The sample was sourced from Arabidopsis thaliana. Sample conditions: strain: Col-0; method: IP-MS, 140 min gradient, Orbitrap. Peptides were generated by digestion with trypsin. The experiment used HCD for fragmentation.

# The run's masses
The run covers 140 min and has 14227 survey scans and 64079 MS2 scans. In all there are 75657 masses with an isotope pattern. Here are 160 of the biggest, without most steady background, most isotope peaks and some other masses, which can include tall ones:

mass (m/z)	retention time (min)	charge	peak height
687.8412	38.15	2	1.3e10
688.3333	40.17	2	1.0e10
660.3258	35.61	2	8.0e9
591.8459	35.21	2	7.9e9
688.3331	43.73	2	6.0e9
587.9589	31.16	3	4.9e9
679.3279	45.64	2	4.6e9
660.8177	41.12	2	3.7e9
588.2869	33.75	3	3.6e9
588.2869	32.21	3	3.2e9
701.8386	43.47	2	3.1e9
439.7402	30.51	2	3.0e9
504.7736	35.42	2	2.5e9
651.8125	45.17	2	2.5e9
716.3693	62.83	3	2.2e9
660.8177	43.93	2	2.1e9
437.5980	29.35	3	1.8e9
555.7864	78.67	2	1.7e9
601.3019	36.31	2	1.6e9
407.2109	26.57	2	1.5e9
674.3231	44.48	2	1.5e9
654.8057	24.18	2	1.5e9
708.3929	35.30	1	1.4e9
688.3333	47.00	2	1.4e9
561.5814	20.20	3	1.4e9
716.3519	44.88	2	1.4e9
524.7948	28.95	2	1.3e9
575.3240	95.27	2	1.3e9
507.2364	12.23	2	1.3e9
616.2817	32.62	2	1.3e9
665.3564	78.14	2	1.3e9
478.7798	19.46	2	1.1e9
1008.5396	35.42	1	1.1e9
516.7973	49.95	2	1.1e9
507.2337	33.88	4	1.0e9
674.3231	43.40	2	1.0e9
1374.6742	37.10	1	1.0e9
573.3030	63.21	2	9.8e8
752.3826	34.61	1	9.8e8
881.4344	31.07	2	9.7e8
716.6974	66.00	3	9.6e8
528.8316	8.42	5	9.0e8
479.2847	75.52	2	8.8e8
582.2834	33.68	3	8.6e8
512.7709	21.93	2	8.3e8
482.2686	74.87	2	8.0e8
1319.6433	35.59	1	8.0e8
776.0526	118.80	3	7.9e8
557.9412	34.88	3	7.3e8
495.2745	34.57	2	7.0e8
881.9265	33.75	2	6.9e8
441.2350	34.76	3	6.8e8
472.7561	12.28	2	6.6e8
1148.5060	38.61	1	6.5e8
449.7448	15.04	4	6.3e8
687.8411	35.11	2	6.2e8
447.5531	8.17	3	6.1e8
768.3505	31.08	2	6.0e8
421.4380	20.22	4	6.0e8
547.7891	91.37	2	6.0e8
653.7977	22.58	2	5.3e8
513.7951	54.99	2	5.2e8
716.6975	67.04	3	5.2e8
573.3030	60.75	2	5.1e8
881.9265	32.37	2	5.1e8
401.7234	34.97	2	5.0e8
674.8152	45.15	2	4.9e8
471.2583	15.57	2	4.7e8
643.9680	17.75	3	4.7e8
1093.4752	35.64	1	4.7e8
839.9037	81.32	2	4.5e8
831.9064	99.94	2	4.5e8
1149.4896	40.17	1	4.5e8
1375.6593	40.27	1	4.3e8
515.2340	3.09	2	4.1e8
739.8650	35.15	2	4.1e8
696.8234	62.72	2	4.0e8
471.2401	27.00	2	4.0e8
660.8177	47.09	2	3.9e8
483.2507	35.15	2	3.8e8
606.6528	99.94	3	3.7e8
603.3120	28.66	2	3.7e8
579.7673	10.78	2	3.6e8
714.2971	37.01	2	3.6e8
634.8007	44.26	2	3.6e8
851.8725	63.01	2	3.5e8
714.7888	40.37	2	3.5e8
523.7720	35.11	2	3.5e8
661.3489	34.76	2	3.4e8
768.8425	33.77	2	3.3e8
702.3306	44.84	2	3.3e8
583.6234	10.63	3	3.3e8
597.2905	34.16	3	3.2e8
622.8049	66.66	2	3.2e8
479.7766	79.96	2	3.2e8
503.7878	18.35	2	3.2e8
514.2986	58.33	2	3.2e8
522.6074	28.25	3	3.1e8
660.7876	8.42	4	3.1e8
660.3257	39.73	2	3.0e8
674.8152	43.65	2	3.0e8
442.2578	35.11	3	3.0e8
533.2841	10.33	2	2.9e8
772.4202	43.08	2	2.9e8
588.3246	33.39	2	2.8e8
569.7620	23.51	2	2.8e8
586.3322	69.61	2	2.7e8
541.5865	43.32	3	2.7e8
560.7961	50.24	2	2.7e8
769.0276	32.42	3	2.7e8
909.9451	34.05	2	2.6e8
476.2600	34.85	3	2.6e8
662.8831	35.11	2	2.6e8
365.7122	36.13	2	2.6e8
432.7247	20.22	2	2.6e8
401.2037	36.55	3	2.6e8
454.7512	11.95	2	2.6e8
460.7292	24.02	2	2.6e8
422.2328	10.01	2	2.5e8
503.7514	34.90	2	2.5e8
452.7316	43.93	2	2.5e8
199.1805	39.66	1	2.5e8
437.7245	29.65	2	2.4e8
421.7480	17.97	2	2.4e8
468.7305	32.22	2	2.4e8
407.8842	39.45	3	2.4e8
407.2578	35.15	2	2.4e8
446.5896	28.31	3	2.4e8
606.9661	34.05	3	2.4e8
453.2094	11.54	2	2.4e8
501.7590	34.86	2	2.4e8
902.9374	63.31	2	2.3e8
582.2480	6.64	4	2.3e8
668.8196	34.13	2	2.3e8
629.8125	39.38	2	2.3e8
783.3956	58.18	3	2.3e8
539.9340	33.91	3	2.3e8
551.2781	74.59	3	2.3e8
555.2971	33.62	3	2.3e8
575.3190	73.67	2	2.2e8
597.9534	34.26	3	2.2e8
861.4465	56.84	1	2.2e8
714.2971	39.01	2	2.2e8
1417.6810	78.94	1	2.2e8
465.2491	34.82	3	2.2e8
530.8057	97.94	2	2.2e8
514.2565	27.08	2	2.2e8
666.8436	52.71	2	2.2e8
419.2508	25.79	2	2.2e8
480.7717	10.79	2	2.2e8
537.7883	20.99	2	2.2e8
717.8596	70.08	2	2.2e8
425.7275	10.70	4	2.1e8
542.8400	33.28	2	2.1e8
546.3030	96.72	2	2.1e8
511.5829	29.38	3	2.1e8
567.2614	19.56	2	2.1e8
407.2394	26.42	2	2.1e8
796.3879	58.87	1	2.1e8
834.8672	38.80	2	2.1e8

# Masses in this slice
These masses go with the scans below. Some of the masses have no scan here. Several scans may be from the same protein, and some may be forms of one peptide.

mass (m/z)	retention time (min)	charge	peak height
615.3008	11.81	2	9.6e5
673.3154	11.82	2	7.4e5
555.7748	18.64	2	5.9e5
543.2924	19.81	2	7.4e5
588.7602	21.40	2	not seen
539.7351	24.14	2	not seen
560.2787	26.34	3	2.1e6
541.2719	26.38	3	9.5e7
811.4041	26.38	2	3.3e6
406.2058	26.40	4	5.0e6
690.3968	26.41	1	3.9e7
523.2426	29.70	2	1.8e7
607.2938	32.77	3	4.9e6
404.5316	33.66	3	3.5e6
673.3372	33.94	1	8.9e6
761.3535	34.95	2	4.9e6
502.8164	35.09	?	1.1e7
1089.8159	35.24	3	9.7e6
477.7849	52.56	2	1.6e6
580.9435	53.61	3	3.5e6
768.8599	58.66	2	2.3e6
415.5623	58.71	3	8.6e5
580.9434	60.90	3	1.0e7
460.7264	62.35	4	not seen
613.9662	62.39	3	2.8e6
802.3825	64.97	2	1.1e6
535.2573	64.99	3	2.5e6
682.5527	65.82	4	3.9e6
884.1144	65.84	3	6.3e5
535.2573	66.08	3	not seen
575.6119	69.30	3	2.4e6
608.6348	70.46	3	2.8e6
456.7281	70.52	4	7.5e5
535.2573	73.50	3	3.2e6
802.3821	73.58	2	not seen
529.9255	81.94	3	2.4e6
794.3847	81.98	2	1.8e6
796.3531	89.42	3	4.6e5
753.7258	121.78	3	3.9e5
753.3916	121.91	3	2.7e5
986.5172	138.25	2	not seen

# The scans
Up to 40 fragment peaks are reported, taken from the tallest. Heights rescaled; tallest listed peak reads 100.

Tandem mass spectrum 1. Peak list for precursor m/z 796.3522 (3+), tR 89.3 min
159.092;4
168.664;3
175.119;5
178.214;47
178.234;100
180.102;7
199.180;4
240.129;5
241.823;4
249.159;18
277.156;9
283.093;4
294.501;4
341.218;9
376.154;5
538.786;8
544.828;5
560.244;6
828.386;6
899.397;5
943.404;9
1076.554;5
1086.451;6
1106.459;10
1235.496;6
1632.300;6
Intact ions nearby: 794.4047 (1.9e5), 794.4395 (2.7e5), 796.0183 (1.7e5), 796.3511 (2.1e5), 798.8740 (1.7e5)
Interpretation: IM(+15.99)DALGNYGSLEYDEWSNHR selected as M+1 (0.90)
Assigned peaks:
m/z 159.092: Imm-W
m/z 175.119: y1
m/z 376.154: b3
m/z 828.386: y6
m/z 943.404: y7
m/z 1106.459: y8
m/z 1235.496: y9

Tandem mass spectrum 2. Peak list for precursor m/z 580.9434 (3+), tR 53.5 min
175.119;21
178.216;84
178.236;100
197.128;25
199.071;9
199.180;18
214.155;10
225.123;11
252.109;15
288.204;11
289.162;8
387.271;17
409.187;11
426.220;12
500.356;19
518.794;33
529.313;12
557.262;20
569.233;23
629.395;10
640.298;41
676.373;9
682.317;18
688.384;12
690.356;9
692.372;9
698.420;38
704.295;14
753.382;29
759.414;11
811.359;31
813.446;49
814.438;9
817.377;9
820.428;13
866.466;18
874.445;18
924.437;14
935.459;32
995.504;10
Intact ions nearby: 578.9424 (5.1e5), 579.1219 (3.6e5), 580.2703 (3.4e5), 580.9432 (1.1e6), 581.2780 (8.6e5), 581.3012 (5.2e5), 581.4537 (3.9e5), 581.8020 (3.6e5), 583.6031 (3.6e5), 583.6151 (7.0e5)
Interpretation: HNTSELELLM(+15.99)MHNR (0.95)
Assigned peaks:
m/z 175.119: y1
m/z 252.109: b2
m/z 289.162: y2
m/z 409.187: y6++
m/z 426.220: y3
m/z 557.262: y4
m/z 569.233: b5
m/z 640.298: y5-CH4SO
m/z 682.317: b6
m/z 704.295: y5
m/z 753.382: y6-CH4SO
m/z 811.359: b7
m/z 817.377: y6
m/z 866.466: y7-CH4SO
m/z 924.437: b8
m/z 995.504: y8-CH4SO

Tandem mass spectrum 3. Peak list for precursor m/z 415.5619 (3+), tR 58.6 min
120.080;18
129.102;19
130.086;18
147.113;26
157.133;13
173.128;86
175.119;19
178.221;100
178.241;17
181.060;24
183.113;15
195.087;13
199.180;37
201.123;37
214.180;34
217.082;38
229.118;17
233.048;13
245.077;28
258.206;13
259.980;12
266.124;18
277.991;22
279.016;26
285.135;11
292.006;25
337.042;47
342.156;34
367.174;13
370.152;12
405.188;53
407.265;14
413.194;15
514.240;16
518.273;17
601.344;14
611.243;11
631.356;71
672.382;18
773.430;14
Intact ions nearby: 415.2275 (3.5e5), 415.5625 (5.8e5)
Interpretation: ILDETAGHFLK selected as M+1 (0.90)
Assigned peaks:
m/z 120.080: Imm-F
m/z 129.102: y1-H2O
m/z 130.086: y1-NH3
m/z 147.113: y1
m/z 199.180: a2
m/z 407.265: y3
m/z 601.344: y5
m/z 672.382: y6
m/z 773.430: y7

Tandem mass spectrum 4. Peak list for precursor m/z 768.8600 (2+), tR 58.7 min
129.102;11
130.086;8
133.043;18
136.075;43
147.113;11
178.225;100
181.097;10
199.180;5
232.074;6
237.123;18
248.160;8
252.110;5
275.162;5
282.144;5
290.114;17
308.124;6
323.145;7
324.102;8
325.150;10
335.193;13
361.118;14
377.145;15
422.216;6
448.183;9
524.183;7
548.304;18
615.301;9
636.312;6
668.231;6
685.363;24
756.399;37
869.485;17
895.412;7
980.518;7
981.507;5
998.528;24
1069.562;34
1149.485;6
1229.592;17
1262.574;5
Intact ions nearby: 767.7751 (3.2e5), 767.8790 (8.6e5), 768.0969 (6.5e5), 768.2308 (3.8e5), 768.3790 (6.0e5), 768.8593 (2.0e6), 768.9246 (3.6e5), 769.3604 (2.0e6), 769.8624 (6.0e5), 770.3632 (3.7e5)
Interpretation: (+43.01)-TYC(+57.02)AEIAHNVSTK (0.85)
Assigned peaks:
m/z 129.102: y1-H2O
m/z 130.086: y1-NH3
m/z 133.043: Imm-C(cam)
m/z 136.075: Imm-Y
m/z 147.113: y1
m/z 232.074: int. C(+57.02)A
m/z 248.160: y2
m/z 252.110: int. HN
m/z 290.114: b2-H2O
m/z 308.124: b2
m/z 323.145: int. AHN
m/z 324.102: int. YC(+57.02)
m/z 335.193: y3
m/z 361.118: int. C(+57.02)AE
m/z 422.216: int. AHNV
m/z 524.183: int. YC(+57.02)AE
m/z 548.304: y5
m/z 615.301: y11++
m/z 668.231: b5
m/z 685.363: y6
m/z 756.399: y7
m/z 869.485: y8
m/z 980.518: y9-H2O
m/z 981.507: y9-NH3
m/z 998.528: y9
m/z 1069.562: y10
m/z 1229.592: y11

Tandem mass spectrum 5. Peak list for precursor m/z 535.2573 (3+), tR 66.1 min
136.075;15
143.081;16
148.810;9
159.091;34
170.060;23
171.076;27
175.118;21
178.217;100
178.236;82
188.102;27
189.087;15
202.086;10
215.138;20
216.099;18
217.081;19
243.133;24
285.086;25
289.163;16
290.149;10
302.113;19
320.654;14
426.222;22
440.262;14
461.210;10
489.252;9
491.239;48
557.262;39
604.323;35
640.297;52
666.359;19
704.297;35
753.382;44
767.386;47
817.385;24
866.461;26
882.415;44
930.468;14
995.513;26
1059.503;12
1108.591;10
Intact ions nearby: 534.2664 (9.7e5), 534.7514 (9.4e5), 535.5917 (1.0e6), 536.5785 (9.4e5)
Against scan 2, the neutral mass is about 137.06 Da lighter. Recurring here: that scan's y1, y2, y3, y4, y5 and y6.
Interpretation: NTSELELLM(+15.99)MHNR (0.98)
Assigned peaks:
m/z 175.118: y1
m/z 188.102: a2
m/z 216.099: b2
m/z 289.163: y2
m/z 426.222: y3
m/z 557.262: y4
m/z 640.297: y5-CH4SO
m/z 704.297: y5
m/z 753.382: y6-CH4SO
m/z 817.385: y6
m/z 930.468: y7
m/z 995.513: y8-CH4SO
m/z 1059.503: y8
m/z 1108.591: y9-CH4SO

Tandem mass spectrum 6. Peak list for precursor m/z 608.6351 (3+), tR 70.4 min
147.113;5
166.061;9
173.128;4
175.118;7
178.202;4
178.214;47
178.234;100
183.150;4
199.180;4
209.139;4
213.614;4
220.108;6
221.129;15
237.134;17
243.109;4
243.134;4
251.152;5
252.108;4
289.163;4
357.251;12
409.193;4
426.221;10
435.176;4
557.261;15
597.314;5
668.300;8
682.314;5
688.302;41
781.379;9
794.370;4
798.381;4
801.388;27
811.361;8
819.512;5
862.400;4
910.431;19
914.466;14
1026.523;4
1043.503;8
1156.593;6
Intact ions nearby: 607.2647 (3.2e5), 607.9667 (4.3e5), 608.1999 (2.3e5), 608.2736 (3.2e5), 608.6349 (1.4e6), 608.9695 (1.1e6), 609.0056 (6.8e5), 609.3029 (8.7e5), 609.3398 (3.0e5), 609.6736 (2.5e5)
Relative to scan 2, this peptide measures about 83.08 Da heavier. Shared peaks include scan 2's y1, y2, y3 and y4.
Interpretation: VHNTSELELLMMHNR (0.99)
Assigned peaks:
m/z 175.118: y1
m/z 209.139: a2
m/z 213.614: y3++
m/z 237.134: b2
m/z 243.134: int. EL
m/z 252.108: int. HN
m/z 289.163: y2
m/z 409.193: y3-NH3
m/z 426.221: y3
m/z 557.261: y4
m/z 668.300: b6
m/z 688.302: y5
m/z 781.379: b7
m/z 794.370: y13++
m/z 801.388: y6
m/z 910.431: b8
m/z 914.466: y7
m/z 1043.503: y8
m/z 1156.593: y9

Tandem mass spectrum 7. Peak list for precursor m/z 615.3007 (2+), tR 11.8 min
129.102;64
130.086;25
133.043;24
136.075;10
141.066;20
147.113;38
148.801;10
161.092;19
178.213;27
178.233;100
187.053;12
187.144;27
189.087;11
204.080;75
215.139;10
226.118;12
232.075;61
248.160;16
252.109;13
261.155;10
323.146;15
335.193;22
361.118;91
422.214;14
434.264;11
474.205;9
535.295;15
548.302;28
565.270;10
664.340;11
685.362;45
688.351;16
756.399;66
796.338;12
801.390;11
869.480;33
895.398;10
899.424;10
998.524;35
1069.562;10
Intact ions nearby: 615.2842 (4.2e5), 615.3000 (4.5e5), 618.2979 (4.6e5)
Relative to scan 4, the neutral mass is about 307.12 Da lighter. Recurring here: scan 4's y2, y3, y5, y6, y7, y8, y9 and y10. Moved by the same mass: scan 4's b5 to 361.118 (b3 here).
Interpretation: C(+57.02)AEIAHNVSTK (0.99)
Assigned peaks:
m/z 129.102: y1-H2O
m/z 130.086: y1-NH3
m/z 133.043: a1
m/z 147.113: y1
m/z 161.092: int. ST-CO
m/z 189.087: int. ST
m/z 204.080: a2
m/z 232.075: b2
m/z 248.160: y2
m/z 252.109: int. HN
m/z 323.146: int. AHN
m/z 335.193: y3
m/z 361.118: b3
m/z 422.214: int. AHNV
m/z 434.264: y4
m/z 474.205: b4
m/z 548.302: y5
m/z 685.362: y6
m/z 756.399: y7
m/z 796.338: b7
m/z 869.480: y8
m/z 895.398: b8
m/z 998.524: y9
m/z 1069.562: y10

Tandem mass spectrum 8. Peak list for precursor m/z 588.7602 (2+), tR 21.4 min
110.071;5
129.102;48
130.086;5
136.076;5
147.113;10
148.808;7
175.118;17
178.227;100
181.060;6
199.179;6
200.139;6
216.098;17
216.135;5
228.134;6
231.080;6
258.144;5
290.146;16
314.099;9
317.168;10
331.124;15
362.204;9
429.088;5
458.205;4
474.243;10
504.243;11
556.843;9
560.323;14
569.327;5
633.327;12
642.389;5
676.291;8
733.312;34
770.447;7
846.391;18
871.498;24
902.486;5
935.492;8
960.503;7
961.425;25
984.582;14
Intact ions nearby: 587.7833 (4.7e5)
Interpretation: SQDLGGDVDDR (0.99)
Assigned peaks:
m/z 175.118: y1
m/z 216.098: b2
m/z 228.134: int. LGG
m/z 290.146: y2
m/z 314.099: b3-NH3
m/z 331.124: b3
m/z 504.243: y4
m/z 676.291: y6
m/z 733.312: y7
m/z 846.391: y8
m/z 961.425: y9

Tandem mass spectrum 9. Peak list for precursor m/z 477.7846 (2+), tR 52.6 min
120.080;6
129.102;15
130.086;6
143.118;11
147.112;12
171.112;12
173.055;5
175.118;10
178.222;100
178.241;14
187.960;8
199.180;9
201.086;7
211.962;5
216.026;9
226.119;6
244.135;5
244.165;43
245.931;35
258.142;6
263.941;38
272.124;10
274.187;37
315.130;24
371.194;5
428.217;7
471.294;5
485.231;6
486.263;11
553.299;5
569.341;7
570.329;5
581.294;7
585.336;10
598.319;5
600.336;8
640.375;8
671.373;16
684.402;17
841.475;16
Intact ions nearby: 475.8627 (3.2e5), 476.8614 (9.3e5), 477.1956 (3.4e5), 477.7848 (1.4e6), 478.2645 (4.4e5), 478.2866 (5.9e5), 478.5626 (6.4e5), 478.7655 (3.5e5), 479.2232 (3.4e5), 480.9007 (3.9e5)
Interpretation: IGIAENIPK (0.99)
Assigned peaks:
m/z 129.102: y1-H2O
m/z 130.086: y1-NH3
m/z 143.118: a2
m/z 147.112: y1
m/z 171.112: b2
m/z 244.165: y2
m/z 315.130: int. AEN
m/z 428.217: int. IAEN
m/z 471.294: y4
m/z 581.294: b6-NH3
m/z 598.319: b6
m/z 600.336: y5
m/z 671.373: y6
m/z 841.475: y8
Looks chimeric with: DGVVVPDVR, charge 2, m/z 478.26; its peaks: b2 173.055, y1 175.118, b3 272.124, y2 274.187, b4 371.194, y4 486.263, y5 585.336, y6 684.402

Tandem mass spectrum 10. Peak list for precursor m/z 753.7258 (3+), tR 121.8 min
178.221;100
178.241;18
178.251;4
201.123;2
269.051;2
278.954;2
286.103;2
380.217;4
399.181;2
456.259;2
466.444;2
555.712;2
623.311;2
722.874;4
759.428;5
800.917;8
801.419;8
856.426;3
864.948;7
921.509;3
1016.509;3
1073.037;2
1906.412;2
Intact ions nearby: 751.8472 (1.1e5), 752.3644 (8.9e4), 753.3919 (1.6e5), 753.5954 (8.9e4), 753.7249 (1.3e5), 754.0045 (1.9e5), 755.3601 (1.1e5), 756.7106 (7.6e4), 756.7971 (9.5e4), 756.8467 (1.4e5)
Interpretation: IDSTLQGVLSC(+57.02)LPDFRPSPR selected as M+1 (0.90)
Assigned peaks:
m/z 201.123: a2
m/z 380.217: y6++
m/z 456.259: y4
m/z 722.874: y12++
m/z 759.428: y6
m/z 800.917: y14++
m/z 801.419: y14++ isotope
m/z 864.948: y15++
m/z 1073.037: y19++

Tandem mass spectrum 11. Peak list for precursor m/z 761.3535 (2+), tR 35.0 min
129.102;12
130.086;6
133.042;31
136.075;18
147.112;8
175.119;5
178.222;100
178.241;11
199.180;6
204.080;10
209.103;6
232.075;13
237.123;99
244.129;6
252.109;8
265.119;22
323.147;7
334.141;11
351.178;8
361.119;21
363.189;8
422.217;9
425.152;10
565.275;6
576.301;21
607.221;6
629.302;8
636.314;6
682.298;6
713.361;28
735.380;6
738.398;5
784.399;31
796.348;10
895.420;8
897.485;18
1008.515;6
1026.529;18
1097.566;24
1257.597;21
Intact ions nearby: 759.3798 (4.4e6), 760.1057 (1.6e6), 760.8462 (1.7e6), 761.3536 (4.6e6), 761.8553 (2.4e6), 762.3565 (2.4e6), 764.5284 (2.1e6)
Interpretation: TYC(+57.02)AEIAHNVS(+27.99)TK (0.70); alternatively TYC(+57.02)AEIAHNVST(+27.99)K (0.20)
Assigned peaks (top candidate):
m/z 129.102: y1-H2O
m/z 130.086: y1-NH3
m/z 133.042: Imm-C(cam)
m/z 136.075: Imm-Y
m/z 147.112: y1
m/z 204.080: int. C(+57.02)A-CO
m/z 209.103: int. AH
m/z 232.075: int. C(+57.02)A
m/z 237.123: a2
m/z 252.109: int. HN
m/z 265.119: b2
m/z 323.147: int. AHN
m/z 351.178: int. HNV
m/z 361.119: int. C(+57.02)AE
m/z 363.189: y3
m/z 422.217: int. AHNV
m/z 425.152: b3
m/z 576.301: y5
m/z 607.221: b5-H2O
m/z 629.302: y11++
m/z 713.361: y6
m/z 784.399: y7
m/z 897.485: y8
m/z 1008.515: y9-H2O
m/z 1026.529: y9
m/z 1097.566: y10
m/z 1257.597: y11

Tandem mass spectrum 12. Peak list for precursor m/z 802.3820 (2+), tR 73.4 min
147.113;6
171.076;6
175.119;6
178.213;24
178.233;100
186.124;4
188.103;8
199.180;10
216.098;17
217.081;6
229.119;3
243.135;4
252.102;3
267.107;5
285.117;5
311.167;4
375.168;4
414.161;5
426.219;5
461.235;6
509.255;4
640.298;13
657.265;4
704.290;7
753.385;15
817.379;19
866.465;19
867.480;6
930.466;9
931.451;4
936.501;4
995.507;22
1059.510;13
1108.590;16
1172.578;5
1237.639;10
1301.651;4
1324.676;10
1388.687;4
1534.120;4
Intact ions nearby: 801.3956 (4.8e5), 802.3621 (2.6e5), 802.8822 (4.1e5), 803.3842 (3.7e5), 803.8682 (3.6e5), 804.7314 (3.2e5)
Same neutral mass as scan 5, at another charge, but 7 min later. A modification may sit on another residue here, which would move the fragments between the two sites. Shared peaks include that scan's b2, y1, y3, y5, y6, y7 and y8.
Interpretation: NTSELELLMM(+15.99)HNR (0.60); alternatively NTSELELLM(+15.99)MHNR (0.35)
Assigned peaks (top candidate):
m/z 175.119: y1
m/z 188.103: a2
m/z 216.098: b2
m/z 285.117: b3-H2O
m/z 414.161: b4-H2O
m/z 426.219: y3
m/z 509.255: y4-CH4SO
m/z 640.298: y5-CH4SO
m/z 657.265: b6-NH3
m/z 704.290: y5
m/z 753.385: y6-CH4SO
m/z 817.379: y6
m/z 866.465: y7-CH4SO
m/z 930.466: y7
m/z 995.507: y8-CH4SO
m/z 1059.510: y8
m/z 1108.590: y9-CH4SO
m/z 1172.578: y9
m/z 1237.639: y10-CH4SO
m/z 1301.651: y10
m/z 1324.676: y11-CH4SO
m/z 1388.687: y11

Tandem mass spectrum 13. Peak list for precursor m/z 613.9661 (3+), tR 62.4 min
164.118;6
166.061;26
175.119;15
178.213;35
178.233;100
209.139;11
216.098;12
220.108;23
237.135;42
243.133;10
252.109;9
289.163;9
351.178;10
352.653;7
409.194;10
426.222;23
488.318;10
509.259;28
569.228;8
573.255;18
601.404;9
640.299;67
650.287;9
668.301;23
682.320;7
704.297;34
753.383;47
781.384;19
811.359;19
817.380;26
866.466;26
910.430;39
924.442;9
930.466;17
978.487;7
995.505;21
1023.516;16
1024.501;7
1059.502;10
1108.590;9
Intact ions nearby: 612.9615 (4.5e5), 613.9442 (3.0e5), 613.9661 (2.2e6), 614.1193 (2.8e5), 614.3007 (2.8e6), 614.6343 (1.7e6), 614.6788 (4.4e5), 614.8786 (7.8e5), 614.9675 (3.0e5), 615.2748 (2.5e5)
Relative to scan 6, this peptide measures about 15.99 Da heavier. The peaks in common include scan 6's b2, b6, b7, b8, y1, y2 and y3. Shifted by that mass: scan 6's y4 to 573.255, y5 to 704.297, y6 to 817.380, y7 to 930.466, y8 to 1059.502.
Interpretation: VHNTSELELLMM(+15.99)HNR (0.95)
Assigned peaks:
m/z 175.119: y1
m/z 209.139: a2
m/z 216.098: int. NT
m/z 237.135: b2
m/z 243.133: int. EL
m/z 252.109: int. HN
m/z 289.163: y2
m/z 351.178: b3
m/z 352.653: y5++
m/z 409.194: y6++
m/z 426.222: y3
m/z 509.259: y4-CH4SO
m/z 573.255: y4
m/z 640.299: y5-CH4SO
m/z 650.287: b6-H2O
m/z 668.301: b6
m/z 704.297: y5
m/z 753.383: y6-CH4SO
m/z 781.384: b7
m/z 817.380: y6
m/z 866.466: y7-CH4SO
m/z 910.430: b8
m/z 930.466: y7
m/z 995.505: y8-CH4SO
m/z 1023.516: b9
m/z 1059.502: y8
m/z 1108.590: y9-CH4SO

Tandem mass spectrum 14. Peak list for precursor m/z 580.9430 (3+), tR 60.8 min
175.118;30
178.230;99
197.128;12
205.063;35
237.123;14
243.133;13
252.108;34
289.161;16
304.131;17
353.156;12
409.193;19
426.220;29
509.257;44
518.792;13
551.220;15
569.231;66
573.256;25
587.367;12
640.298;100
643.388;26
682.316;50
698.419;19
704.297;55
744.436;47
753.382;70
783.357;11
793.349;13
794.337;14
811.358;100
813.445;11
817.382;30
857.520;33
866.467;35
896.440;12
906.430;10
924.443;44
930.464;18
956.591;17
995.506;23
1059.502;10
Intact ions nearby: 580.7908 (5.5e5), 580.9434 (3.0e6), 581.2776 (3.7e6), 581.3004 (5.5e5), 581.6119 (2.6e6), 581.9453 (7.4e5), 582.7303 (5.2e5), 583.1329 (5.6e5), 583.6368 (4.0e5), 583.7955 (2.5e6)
Same precursor as scan 2, but 7 min later. A modification may sit on another residue here, which would move the fragments between the two sites. The peaks in common include scan 2's b7, b8, y1, y2, y3, y5, y6 and y6++.
Interpretation: HNTSELELLMM(+15.99)HNR (0.95)
Assigned peaks:
m/z 175.118: y1
m/z 243.133: int. EL
m/z 252.108: b2
m/z 289.161: y2
m/z 353.156: b3
m/z 409.193: y6++
m/z 426.220: y3
m/z 509.257: y4-CH4SO
m/z 551.220: b5-H2O
m/z 569.231: b5
m/z 573.256: y4
m/z 640.298: y5-CH4SO
m/z 682.316: b6
m/z 704.297: y5
m/z 753.382: y6-CH4SO
m/z 783.357: a7
m/z 793.349: b7-H2O
m/z 794.337: b7-NH3
m/z 811.358: b7
m/z 817.382: y6
m/z 866.467: y7-CH4SO
m/z 896.440: a8
m/z 906.430: b8-H2O
m/z 924.443: b8
m/z 930.464: y7
m/z 995.506: y8-CH4SO
m/z 1059.502: y8

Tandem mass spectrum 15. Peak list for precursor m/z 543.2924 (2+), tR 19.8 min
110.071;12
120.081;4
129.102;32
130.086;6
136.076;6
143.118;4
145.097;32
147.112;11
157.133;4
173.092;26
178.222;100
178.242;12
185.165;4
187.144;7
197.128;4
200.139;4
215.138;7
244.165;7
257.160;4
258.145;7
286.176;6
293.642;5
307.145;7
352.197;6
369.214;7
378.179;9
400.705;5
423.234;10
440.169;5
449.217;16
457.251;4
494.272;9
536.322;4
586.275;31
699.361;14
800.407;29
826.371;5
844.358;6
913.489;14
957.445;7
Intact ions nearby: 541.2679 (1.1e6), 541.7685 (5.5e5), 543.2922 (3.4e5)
Interpretation: TAITIHAAC(+57.02)K (0.99)
Assigned peaks:
m/z 110.071: Imm-H
m/z 129.102: y1-H2O
m/z 130.086: y1-NH3
m/z 145.097: a2
m/z 147.112: y1
m/z 173.092: b2
m/z 187.144: int. IT-CO
m/z 197.128: int. IT-H2O
m/z 215.138: int. IT
m/z 286.176: b3
m/z 293.642: y5++
m/z 307.145: y2
m/z 352.197: int. TIH
m/z 369.214: b4-H2O
m/z 378.179: y3
m/z 400.705: y7++
m/z 423.234: int. TIHA
m/z 440.169: int. HAAC(+57.02)
m/z 449.217: y4
m/z 457.251: y8++
m/z 586.275: y5
m/z 699.361: y6
m/z 800.407: y7
m/z 913.489: y8

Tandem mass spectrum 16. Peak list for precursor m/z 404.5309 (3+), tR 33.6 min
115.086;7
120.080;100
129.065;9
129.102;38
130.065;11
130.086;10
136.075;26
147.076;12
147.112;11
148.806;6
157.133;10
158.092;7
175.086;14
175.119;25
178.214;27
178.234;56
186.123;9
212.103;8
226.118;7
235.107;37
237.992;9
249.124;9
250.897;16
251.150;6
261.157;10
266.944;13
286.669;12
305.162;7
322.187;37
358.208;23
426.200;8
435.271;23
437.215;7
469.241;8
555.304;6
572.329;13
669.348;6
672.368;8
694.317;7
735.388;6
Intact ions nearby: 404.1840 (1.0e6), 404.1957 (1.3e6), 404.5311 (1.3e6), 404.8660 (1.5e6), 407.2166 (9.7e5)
Interpretation: SSQSSYHLFR (0.99)
Assigned peaks:
m/z 120.080: Imm-F
m/z 136.075: Imm-Y
m/z 147.076: a2
m/z 158.092: y1-NH3
m/z 175.119: y1
m/z 251.150: int. HL
m/z 286.669: y4++
m/z 305.162: y2-NH3
m/z 322.187: y2
m/z 435.271: y3
m/z 555.304: y4-NH3
m/z 572.329: y4
m/z 735.388: y5

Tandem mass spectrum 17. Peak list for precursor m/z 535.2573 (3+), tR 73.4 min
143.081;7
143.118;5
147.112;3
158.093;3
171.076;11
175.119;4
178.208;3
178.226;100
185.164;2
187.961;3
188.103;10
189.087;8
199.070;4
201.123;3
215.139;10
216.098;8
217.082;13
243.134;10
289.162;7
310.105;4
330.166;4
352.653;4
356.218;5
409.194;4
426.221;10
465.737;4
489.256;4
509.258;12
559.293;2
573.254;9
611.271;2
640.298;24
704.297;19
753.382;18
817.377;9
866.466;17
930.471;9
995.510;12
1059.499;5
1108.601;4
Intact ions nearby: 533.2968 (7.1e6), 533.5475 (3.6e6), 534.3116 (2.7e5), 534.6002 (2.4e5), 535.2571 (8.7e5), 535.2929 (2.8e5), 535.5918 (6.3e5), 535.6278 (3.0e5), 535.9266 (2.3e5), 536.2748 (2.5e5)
The same precursor as scan 5, but 7 min later. A modification may sit on another residue here, which would move the fragments between the two sites. Recurring here: scan 5's b2, y1, y2, y3, y5, y6, y7 and y8.
Interpretation: NTSELELLMM(+15.99)HNR (0.95)
Assigned peaks:
m/z 158.093: y1-NH3
m/z 175.119: y1
m/z 188.103: a2
m/z 199.070: b2-NH3
m/z 216.098: b2
m/z 289.162: y2
m/z 330.166: int. SEL
m/z 352.653: y5++
m/z 356.218: int. LEL
m/z 409.194: y6++
m/z 426.221: y3
m/z 465.737: y7++
m/z 509.258: y4-CH4SO
m/z 573.254: y4
m/z 640.298: y5-CH4SO
m/z 704.297: y5
m/z 753.382: y6-CH4SO
m/z 817.377: y6
m/z 866.466: y7-CH4SO
m/z 930.471: y7
m/z 995.510: y8-CH4SO
m/z 1059.499: y8

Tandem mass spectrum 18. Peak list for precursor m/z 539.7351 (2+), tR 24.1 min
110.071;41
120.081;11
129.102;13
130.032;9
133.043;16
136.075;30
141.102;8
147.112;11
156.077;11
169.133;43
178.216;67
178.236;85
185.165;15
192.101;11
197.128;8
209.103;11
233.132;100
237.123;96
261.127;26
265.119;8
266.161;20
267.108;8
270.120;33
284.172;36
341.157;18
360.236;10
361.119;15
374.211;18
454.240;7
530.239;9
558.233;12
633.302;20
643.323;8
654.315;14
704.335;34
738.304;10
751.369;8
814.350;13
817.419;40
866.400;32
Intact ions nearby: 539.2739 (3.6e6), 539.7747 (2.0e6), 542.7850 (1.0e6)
Interpretation: TYC(+57.02)AEIAHN (0.80)
Assigned peaks:
m/z 110.071: Imm-H
m/z 133.043: Imm-C(cam)
m/z 136.075: Imm-Y
m/z 237.123: a2
m/z 265.119: b2
m/z 270.120: y2
m/z 341.157: y3
m/z 361.119: int. C(+57.02)AE
m/z 454.240: y4
m/z 654.315: y6
m/z 738.304: b6
m/z 814.350: y7

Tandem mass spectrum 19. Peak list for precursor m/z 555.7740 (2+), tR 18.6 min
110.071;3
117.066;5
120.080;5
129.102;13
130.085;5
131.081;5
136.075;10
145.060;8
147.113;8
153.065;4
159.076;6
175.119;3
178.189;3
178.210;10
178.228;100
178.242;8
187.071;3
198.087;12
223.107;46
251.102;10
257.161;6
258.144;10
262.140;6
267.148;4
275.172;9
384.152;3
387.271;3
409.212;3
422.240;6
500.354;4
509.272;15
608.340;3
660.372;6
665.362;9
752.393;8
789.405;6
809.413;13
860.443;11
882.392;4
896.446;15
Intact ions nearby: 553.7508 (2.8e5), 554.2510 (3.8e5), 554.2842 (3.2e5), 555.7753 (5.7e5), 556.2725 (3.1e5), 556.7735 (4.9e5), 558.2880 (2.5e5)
Interpretation: SYAEANSIQK (0.99)
Assigned peaks:
m/z 129.102: y1-H2O
m/z 130.085: y1-NH3
m/z 136.075: Imm-Y
m/z 147.113: y1
m/z 223.107: a2
m/z 251.102: b2
m/z 257.161: y2-H2O
m/z 258.144: y2-NH3
m/z 275.172: y2
m/z 660.372: y6
m/z 789.405: y7
m/z 860.443: y8
Looks chimeric with: GSASGSGVSFQK, charge 2, m/z 556.27; its peaks: b2 145.060, y3 422.240, y4 509.272, y5 608.340, y6 665.362, y7 752.393, y8 809.413, y9 896.446

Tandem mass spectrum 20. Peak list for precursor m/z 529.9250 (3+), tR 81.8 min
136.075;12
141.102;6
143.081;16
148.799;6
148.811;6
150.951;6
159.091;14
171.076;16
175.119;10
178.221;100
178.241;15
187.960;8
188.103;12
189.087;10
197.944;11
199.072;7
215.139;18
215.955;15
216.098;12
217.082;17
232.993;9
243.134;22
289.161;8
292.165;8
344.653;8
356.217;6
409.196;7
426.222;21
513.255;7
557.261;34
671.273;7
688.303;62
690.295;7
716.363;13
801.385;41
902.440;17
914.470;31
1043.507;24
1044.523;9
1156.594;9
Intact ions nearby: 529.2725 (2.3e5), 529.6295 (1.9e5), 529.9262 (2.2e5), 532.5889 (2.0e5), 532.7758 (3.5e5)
Relative to scan 5, the neutral mass is about 16.00 Da lighter. Recurring here: that scan's b2, y1, y2, y3 and y4. Moved by the same mass: scan 5's y5 to 688.303, y6 to 801.385, y7 to 914.470, y8 to 1043.507.
Interpretation: NTSELELLMMHNR (0.99)
Assigned peaks:
m/z 171.076: int. TS-H2O
m/z 175.119: y1
m/z 188.103: a2
m/z 189.087: int. TS
m/z 199.072: b2-NH3
m/z 215.139: int. EL-CO
m/z 216.098: b2
m/z 217.082: int. SE
m/z 243.134: int. EL
m/z 289.161: y2
m/z 344.653: y5++
m/z 356.217: int. LEL
m/z 409.196: y3-NH3
m/z 426.222: y3
m/z 513.255: y8-H2O++
m/z 557.261: y4
m/z 671.273: y5-NH3
m/z 688.303: y5
m/z 801.385: y6
m/z 914.470: y7
m/z 1043.507: y8
m/z 1156.594: y9

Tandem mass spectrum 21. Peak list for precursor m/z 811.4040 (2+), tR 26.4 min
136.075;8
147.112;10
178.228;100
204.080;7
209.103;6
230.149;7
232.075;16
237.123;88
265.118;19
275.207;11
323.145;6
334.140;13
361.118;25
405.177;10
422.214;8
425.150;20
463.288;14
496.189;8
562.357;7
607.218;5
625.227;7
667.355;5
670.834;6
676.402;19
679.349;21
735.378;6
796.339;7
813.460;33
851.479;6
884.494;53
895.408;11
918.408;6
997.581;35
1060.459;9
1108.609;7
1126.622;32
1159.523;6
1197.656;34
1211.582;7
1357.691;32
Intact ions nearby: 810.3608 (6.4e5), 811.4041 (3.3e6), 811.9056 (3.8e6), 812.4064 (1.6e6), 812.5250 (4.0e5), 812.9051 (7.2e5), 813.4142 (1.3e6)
Interpretation: TYC(+57.02)AEIAHNVSTKK (0.99)
Assigned peaks:
m/z 136.075: Imm-Y
m/z 147.112: y1
m/z 204.080: int. C(+57.02)A-CO
m/z 209.103: int. AH
m/z 230.149: int. TK
m/z 232.075: int. C(+57.02)A
m/z 237.123: a2
m/z 265.118: b2
m/z 275.207: y2
m/z 323.145: int. AHN
m/z 361.118: int. C(+57.02)AE
m/z 422.214: int. AHNV
m/z 425.150: b3
m/z 463.288: y4
m/z 496.189: b4
m/z 562.357: y5
m/z 607.218: b5-H2O
m/z 625.227: b5
m/z 670.834: y12-NH3++
m/z 676.402: y6
m/z 679.349: y12++
m/z 813.460: y7
m/z 884.494: y8
m/z 997.581: y9
m/z 1060.459: b9
m/z 1108.609: y10-H2O
m/z 1126.622: y10
m/z 1159.523: b10
m/z 1197.656: y11
m/z 1357.691: y12

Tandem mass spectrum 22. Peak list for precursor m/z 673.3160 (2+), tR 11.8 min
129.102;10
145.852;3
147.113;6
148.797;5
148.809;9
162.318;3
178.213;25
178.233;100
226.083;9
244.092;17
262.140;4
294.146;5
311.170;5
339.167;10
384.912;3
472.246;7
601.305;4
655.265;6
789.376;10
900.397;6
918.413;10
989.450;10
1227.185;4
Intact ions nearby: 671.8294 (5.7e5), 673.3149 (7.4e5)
Interpretation: ENLAESTEHTSK (0.99)
Assigned peaks:
m/z 129.102: y1-H2O
m/z 147.113: y1
m/z 226.083: b2-H2O
m/z 244.092: b2
m/z 339.167: b3-H2O
m/z 472.246: y4
m/z 601.305: y5
m/z 789.376: y7
m/z 900.397: y8-H2O
m/z 918.413: y8
m/z 989.450: y9

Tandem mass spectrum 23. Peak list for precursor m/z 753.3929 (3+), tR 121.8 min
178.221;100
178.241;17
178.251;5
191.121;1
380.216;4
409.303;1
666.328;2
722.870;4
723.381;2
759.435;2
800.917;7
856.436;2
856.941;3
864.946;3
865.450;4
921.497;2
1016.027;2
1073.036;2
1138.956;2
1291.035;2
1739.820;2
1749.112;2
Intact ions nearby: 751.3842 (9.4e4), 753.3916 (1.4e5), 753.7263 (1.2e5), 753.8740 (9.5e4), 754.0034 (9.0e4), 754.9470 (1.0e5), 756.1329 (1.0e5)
Interpretation: IDSTLQGVLSC(+57.02)LPDFRPSPR (0.90)
Assigned peaks:
m/z 380.216: y6++
m/z 666.328: y11++
m/z 722.870: y12++
m/z 759.435: y6
m/z 800.917: y14++
m/z 856.436: y7-H2O
m/z 864.946: y15++
m/z 865.450: y15++ isotope
m/z 921.497: y16++
m/z 1073.036: y19++

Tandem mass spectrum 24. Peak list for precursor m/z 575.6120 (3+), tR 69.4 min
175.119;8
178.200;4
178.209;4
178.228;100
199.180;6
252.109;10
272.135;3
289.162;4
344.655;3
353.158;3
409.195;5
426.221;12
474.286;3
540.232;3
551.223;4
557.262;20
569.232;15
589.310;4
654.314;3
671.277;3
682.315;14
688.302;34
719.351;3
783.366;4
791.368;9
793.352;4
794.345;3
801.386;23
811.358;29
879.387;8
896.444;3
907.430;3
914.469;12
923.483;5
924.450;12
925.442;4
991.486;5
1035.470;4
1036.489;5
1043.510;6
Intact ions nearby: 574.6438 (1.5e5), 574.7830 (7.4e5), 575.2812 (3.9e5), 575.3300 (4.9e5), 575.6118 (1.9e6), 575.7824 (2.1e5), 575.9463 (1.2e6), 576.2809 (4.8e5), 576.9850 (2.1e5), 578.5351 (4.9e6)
Relative to scan 14, the neutral mass is about 15.99 Da lighter. Recurring here: that scan's b3, b5, b6, b7, b8, y1, y2 and y3. Moved by the same mass: that scan's y4 to 557.262, y5 to 688.302, y6 to 801.386, y7 to 914.469, y8 to 1043.510.
Interpretation: HNTSELELLMMHNR (0.99)
Assigned peaks:
m/z 175.119: y1
m/z 252.109: b2
m/z 272.135: y2-NH3
m/z 289.162: y2
m/z 344.655: y5++
m/z 353.158: b3
m/z 409.195: y3-NH3
m/z 426.221: y3
m/z 540.232: y4-NH3
m/z 551.223: b5-H2O
m/z 557.262: y4
m/z 569.232: b5
m/z 671.277: y5-NH3
m/z 682.315: b6
m/z 688.302: y5
m/z 783.366: a7
m/z 793.352: b7-H2O
m/z 801.386: y6
m/z 811.358: b7
m/z 896.444: a8
m/z 914.469: y7
m/z 924.450: b8
m/z 1043.510: y8

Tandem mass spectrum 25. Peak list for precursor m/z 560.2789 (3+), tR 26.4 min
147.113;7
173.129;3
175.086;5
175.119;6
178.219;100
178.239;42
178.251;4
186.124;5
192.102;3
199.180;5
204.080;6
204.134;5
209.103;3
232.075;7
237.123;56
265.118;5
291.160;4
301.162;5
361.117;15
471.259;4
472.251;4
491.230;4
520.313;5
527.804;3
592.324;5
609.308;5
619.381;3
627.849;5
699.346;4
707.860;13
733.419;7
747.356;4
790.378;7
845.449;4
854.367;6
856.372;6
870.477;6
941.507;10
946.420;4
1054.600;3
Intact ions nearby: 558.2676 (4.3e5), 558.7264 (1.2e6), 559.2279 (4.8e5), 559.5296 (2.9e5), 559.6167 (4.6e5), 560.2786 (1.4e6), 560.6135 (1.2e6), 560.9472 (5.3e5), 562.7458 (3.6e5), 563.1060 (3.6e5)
Interpretation: TYC(+57.02)AEIAHNVSTKK(+57.02) (0.45); alternatively TYC(+57.02)AEIAHNVSTK(+57.02)K (0.25)
Assigned peaks (top candidate):
m/z 186.124: y1-H2O
m/z 204.134: y1
m/z 237.123: a2
m/z 265.118: b2
m/z 361.117: int. C(+57.02)AE
m/z 471.259: y8++
m/z 520.313: y4
m/z 527.804: y9++
m/z 592.324: y10++
m/z 619.381: y5
m/z 627.849: y11++
m/z 699.346: y12-NH3++
m/z 707.860: y12++
m/z 733.419: y6
m/z 870.477: y7
m/z 941.507: y8
m/z 946.420: b8
m/z 1054.600: y9

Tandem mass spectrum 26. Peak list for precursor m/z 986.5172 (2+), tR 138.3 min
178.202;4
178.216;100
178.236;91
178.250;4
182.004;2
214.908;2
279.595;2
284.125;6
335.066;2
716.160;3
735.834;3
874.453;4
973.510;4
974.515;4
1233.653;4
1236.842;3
Interpretation: INPADVEFIVNELEIEK (0.60)
Assigned peaks:
m/z 874.453: y7
m/z 973.510: y8
m/z 974.515: y8 isotope
m/z 1233.653: y10

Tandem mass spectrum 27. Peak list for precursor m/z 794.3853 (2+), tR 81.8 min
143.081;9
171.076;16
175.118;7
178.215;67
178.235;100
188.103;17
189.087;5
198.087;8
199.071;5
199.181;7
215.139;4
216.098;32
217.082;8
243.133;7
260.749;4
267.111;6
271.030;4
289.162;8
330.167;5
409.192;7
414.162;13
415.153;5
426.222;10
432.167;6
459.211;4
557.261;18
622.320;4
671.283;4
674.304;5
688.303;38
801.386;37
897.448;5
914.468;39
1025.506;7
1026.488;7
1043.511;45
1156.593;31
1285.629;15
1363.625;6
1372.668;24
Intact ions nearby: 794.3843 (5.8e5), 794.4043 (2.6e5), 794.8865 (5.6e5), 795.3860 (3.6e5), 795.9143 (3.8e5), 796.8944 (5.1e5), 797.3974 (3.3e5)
The same neutral mass as scan 20, in a different charge state and at about the same time. Shared peaks include that scan's y2, y3, y4, y5, y6, y7, y8 and y9.
Interpretation: NTSELELLMMHNR (0.99)
Assigned peaks:
m/z 171.076: int. TS-H2O
m/z 175.118: y1
m/z 188.103: a2
m/z 189.087: int. TS
m/z 198.087: b2-H2O
m/z 199.071: b2-NH3
m/z 215.139: int. EL-CO
m/z 216.098: b2
m/z 217.082: int. SE
m/z 243.133: int. EL
m/z 289.162: y2
m/z 330.167: int. SEL
m/z 409.192: y3-NH3
m/z 414.162: b4-H2O
m/z 426.222: y3
m/z 432.167: b4
m/z 459.211: int. SELE
m/z 557.261: y4
m/z 671.283: y5-NH3
m/z 674.304: b6
m/z 688.303: y5
m/z 801.386: y6
m/z 897.448: y7-NH3
m/z 914.468: y7
m/z 1025.506: y8-H2O
m/z 1026.488: y8-NH3
m/z 1043.511: y8
m/z 1156.593: y9
m/z 1285.629: y10
m/z 1372.668: y11

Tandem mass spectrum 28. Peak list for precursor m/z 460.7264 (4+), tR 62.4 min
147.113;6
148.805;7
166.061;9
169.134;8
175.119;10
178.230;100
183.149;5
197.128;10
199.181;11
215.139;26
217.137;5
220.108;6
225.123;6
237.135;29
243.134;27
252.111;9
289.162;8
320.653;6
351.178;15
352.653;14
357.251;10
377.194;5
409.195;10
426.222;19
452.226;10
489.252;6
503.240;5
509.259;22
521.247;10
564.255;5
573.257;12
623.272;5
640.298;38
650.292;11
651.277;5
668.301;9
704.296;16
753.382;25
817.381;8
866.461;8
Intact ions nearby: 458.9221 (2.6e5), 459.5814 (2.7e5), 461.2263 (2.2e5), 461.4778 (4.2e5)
Same neutral mass as scan 13, at another charge and at about the same time. Shared peaks include scan 13's y1, y2, y3, y4, y5, y5++, y6 and y6++.
Interpretation: VHNTSELELLMM(+15.99)HNR (0.98)
Assigned peaks:
m/z 175.119: y1
m/z 237.135: b2
m/z 289.162: y2
m/z 320.653: y5-CH4SO++
m/z 351.178: b3
m/z 352.653: y5++
m/z 377.194: y6-CH4SO++
m/z 409.195: y6++
m/z 426.222: y3
m/z 452.226: b4
m/z 509.259: y4-CH4SO
m/z 521.247: b5-H2O
m/z 573.257: y4
m/z 640.298: y5-CH4SO
m/z 650.292: b6-H2O
m/z 651.277: b6-NH3
m/z 668.301: b6
m/z 704.296: y5
m/z 753.382: y6-CH4SO
m/z 817.381: y6

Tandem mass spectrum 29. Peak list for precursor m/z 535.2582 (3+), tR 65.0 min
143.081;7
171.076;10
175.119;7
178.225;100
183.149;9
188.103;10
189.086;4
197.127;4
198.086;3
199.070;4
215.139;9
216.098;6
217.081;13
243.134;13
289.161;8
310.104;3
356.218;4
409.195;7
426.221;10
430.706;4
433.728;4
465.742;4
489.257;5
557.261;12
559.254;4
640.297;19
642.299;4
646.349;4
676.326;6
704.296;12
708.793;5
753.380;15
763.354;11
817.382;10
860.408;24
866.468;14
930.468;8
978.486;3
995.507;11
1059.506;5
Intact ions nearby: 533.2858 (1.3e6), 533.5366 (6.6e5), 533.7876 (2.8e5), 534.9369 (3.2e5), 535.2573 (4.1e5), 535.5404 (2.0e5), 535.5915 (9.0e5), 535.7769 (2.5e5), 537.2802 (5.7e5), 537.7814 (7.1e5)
Same precursor as scan 5. Recurring here: scan 5's y1, y2, y3, y4, y5, y6, y7 and y8.
Interpretation: NTSELELLM(+15.99)MHNR (0.95)
Assigned peaks:
m/z 175.119: y1
m/z 188.103: a2
m/z 198.086: b2-H2O
m/z 199.070: b2-NH3
m/z 216.098: b2
m/z 289.161: y2
m/z 356.218: int. LEL
m/z 409.195: y6++
m/z 426.221: y3
m/z 465.742: y7++
m/z 557.261: y4
m/z 640.297: y5-CH4SO
m/z 704.296: y5
m/z 753.380: y6-CH4SO
m/z 817.382: y6
m/z 866.468: y7-CH4SO
m/z 930.468: y7
m/z 995.507: y8-CH4SO
m/z 1059.506: y8

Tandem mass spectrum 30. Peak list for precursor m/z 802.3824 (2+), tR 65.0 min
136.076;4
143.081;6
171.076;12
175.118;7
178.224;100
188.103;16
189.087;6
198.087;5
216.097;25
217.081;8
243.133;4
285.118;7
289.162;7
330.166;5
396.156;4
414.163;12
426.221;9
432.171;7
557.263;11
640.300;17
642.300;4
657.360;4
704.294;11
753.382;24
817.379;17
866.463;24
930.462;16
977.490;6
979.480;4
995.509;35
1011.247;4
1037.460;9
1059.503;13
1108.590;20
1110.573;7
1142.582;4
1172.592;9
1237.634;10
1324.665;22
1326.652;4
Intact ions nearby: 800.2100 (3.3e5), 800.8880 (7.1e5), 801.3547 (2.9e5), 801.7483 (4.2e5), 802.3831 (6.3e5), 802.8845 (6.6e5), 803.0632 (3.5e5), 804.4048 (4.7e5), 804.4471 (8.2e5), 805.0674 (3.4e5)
Same neutral mass as scan 5, in a different charge state. The peaks in common include scan 5's y1, y2, y3, y4, y5, y6, y7 and y8.
Interpretation: NTSELELLM(+15.99)MHNR (0.90); alternatively NTSELELLMM(+15.99)HNR (0.05)
Assigned peaks (top candidate):
m/z 175.118: y1
m/z 188.103: a2
m/z 198.087: b2-H2O
m/z 216.097: b2
m/z 285.118: b3-H2O
m/z 289.162: y2
m/z 330.166: int. SEL
m/z 414.163: b4-H2O
m/z 426.221: y3
m/z 432.171: b4
m/z 557.263: y4
m/z 640.300: y5-CH4SO
m/z 704.294: y5
m/z 753.382: y6-CH4SO
m/z 817.379: y6
m/z 866.463: y7-CH4SO
m/z 930.462: y7
m/z 995.509: y8-CH4SO
m/z 1059.503: y8
m/z 1108.590: y9-CH4SO
m/z 1172.592: y9
m/z 1237.634: y10-CH4SO
m/z 1324.665: y11-CH4SO

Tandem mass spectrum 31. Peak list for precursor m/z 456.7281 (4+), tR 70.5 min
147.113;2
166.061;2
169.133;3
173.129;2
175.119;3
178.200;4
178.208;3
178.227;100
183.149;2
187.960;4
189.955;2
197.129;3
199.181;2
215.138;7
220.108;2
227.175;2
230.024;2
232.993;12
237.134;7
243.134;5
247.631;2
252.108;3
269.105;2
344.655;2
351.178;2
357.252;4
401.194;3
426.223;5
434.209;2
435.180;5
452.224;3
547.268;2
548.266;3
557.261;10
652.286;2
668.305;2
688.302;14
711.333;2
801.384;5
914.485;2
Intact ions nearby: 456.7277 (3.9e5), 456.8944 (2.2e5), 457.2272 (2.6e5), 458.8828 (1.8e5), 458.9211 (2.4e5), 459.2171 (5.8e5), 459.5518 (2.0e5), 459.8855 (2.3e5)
The same neutral mass as scan 6, at another charge and at about the same time. Shared peaks include scan 6's b2, b6, y1, y3, y4, y5, y6 and y7.
Interpretation: VHNTSELELLMMHNR (0.99)
Assigned peaks:
m/z 175.119: y1
m/z 237.134: b2
m/z 344.655: y5++
m/z 351.178: b3
m/z 401.194: y6++
m/z 426.223: y3
m/z 434.209: b4-H2O
m/z 452.224: b4
m/z 557.261: y4
m/z 668.305: b6
m/z 688.302: y5
m/z 801.384: y6
m/z 914.485: y7

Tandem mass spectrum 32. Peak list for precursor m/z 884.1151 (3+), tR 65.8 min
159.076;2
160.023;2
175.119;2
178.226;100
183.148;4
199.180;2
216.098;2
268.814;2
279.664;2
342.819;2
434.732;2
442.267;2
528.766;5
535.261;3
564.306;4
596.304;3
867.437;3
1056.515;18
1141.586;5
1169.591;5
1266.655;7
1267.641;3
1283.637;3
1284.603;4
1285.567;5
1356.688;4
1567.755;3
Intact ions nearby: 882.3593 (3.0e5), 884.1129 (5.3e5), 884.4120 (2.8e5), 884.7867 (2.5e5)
Interpretation: SASATNRPPSSINTPIPEETLNPEK (0.60)
Assigned peaks:
m/z 159.076: b2
m/z 528.766: b11++
m/z 1056.515: b11
m/z 1169.591: b12
m/z 1266.655: y11
m/z 1283.637: b13

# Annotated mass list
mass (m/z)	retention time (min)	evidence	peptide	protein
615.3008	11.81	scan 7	C(+57.02)AEIAHNVSTK	RPL32A
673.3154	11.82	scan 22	ENLAESTEHTSK	HAC1
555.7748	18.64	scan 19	SYAEANSIQK	PA200
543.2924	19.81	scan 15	TAITIHAAC(+57.02)K	PA200
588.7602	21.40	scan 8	SQDLGGDVDDR	PA200
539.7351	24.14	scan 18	TYC(+57.02)AEIAHN (uncertain)	RPL32A (or a close relative), if the peptide is right
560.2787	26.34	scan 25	TYC(+57.02)AEIAHNVSTKK(+57.02) (only a guess)	RPL32A, if the peptide is right
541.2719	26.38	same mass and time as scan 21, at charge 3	TYC(+57.02)AEIAHNVSTKK	RPL32A
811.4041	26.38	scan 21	TYC(+57.02)AEIAHNVSTKK	RPL32A
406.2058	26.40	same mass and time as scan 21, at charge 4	TYC(+57.02)AEIAHNVSTKK	RPL32A
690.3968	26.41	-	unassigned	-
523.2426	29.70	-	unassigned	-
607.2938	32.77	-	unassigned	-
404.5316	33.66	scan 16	SSQSSYHLFR	PA200
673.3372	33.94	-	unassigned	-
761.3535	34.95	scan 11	TYC(+57.02)AEIAHNVS(+27.99)TK (site uncertain)	RPL32A
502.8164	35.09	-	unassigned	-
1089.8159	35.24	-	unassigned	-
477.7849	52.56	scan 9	IGIAENIPK	HAC1
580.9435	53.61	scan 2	HNTSELELLM(+15.99)MHNR	RPL32A (or a close relative)
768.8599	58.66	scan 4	(+43.01)-TYC(+57.02)AEIAHNVSTK	RPL32A
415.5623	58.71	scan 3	ILDETAGHFLK selected as M+1	PA200
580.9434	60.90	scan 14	HNTSELELLMM(+15.99)HNR	RPL32A (or a close relative)
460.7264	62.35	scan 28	VHNTSELELLMM(+15.99)HNR	RPL32A (or a close relative)
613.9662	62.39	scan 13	VHNTSELELLMM(+15.99)HNR	RPL32A (or a close relative)
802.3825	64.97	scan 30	NTSELELLM(+15.99)MHNR (site uncertain)	RPL32A (or a close relative)
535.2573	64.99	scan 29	NTSELELLM(+15.99)MHNR	RPL32A (or a close relative)
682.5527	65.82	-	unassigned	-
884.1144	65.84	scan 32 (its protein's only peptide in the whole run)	SASATNRPPSSINTPIPEETLNPEK (uncertain)	VAB, if the peptide is right (rests on one peptide)
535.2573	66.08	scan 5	NTSELELLM(+15.99)MHNR	RPL32A (or a close relative)
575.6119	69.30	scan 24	HNTSELELLMMHNR	RPL32A (or a close relative)
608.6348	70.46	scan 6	VHNTSELELLMMHNR	RPL32A (or a close relative)
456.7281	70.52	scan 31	VHNTSELELLMMHNR	RPL32A (or a close relative)
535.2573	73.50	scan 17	NTSELELLMM(+15.99)HNR	RPL32A (or a close relative)
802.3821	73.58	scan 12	NTSELELLMM(+15.99)HNR (site uncertain)	RPL32A (or a close relative)
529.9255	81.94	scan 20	NTSELELLMMHNR	RPL32A (or a close relative)
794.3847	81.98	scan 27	NTSELELLMMHNR	RPL32A (or a close relative)
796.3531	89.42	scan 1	IM(+15.99)DALGNYGSLEYDEWSNHR selected as M+1	PA200
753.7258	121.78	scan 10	IDSTLQGVLSC(+57.02)LPDFRPSPR selected as M+1	PA200
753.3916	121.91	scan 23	IDSTLQGVLSC(+57.02)LPDFRPSPR	PA200
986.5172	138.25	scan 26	INPADVEFIVNELEIEK (uncertain)	Nascent polypeptide-associated complex subunit alpha-like UBA domain-containing protein (A0A384KCV4), if the peptide is right

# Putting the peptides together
- Scans 1, 3, 8, 10, 15, 16, 19 and 23: 7 peptides of Proteasome activator subunit 4 (PA200, F4JC97). These scans cover residues 453-463, 818-837, 865-874, 893-912, 957-966, 1157-1167 and 1702-1711 of its 1811 residues.
- Scans 2, 4, 5, 6, 7, 11, 12, 13, 14, 17, 20, 21, 24, 27, 28, 29, 30 and 31: 6 peptides of Large ribosomal subunit protein eL32z (RPL32A, P49211). These scans cover residues 77-105 of its 133 residues. 3 of the peptides could also come from a close relative. Scans 18 and 25 may belong here too.
- Scans 9 and 22: 2 peptides of Histone acetyltransferase HAC1 (HAC1, Q9C5X9). These scans cover residues 843-851 and 885-896 of its 1697 residues.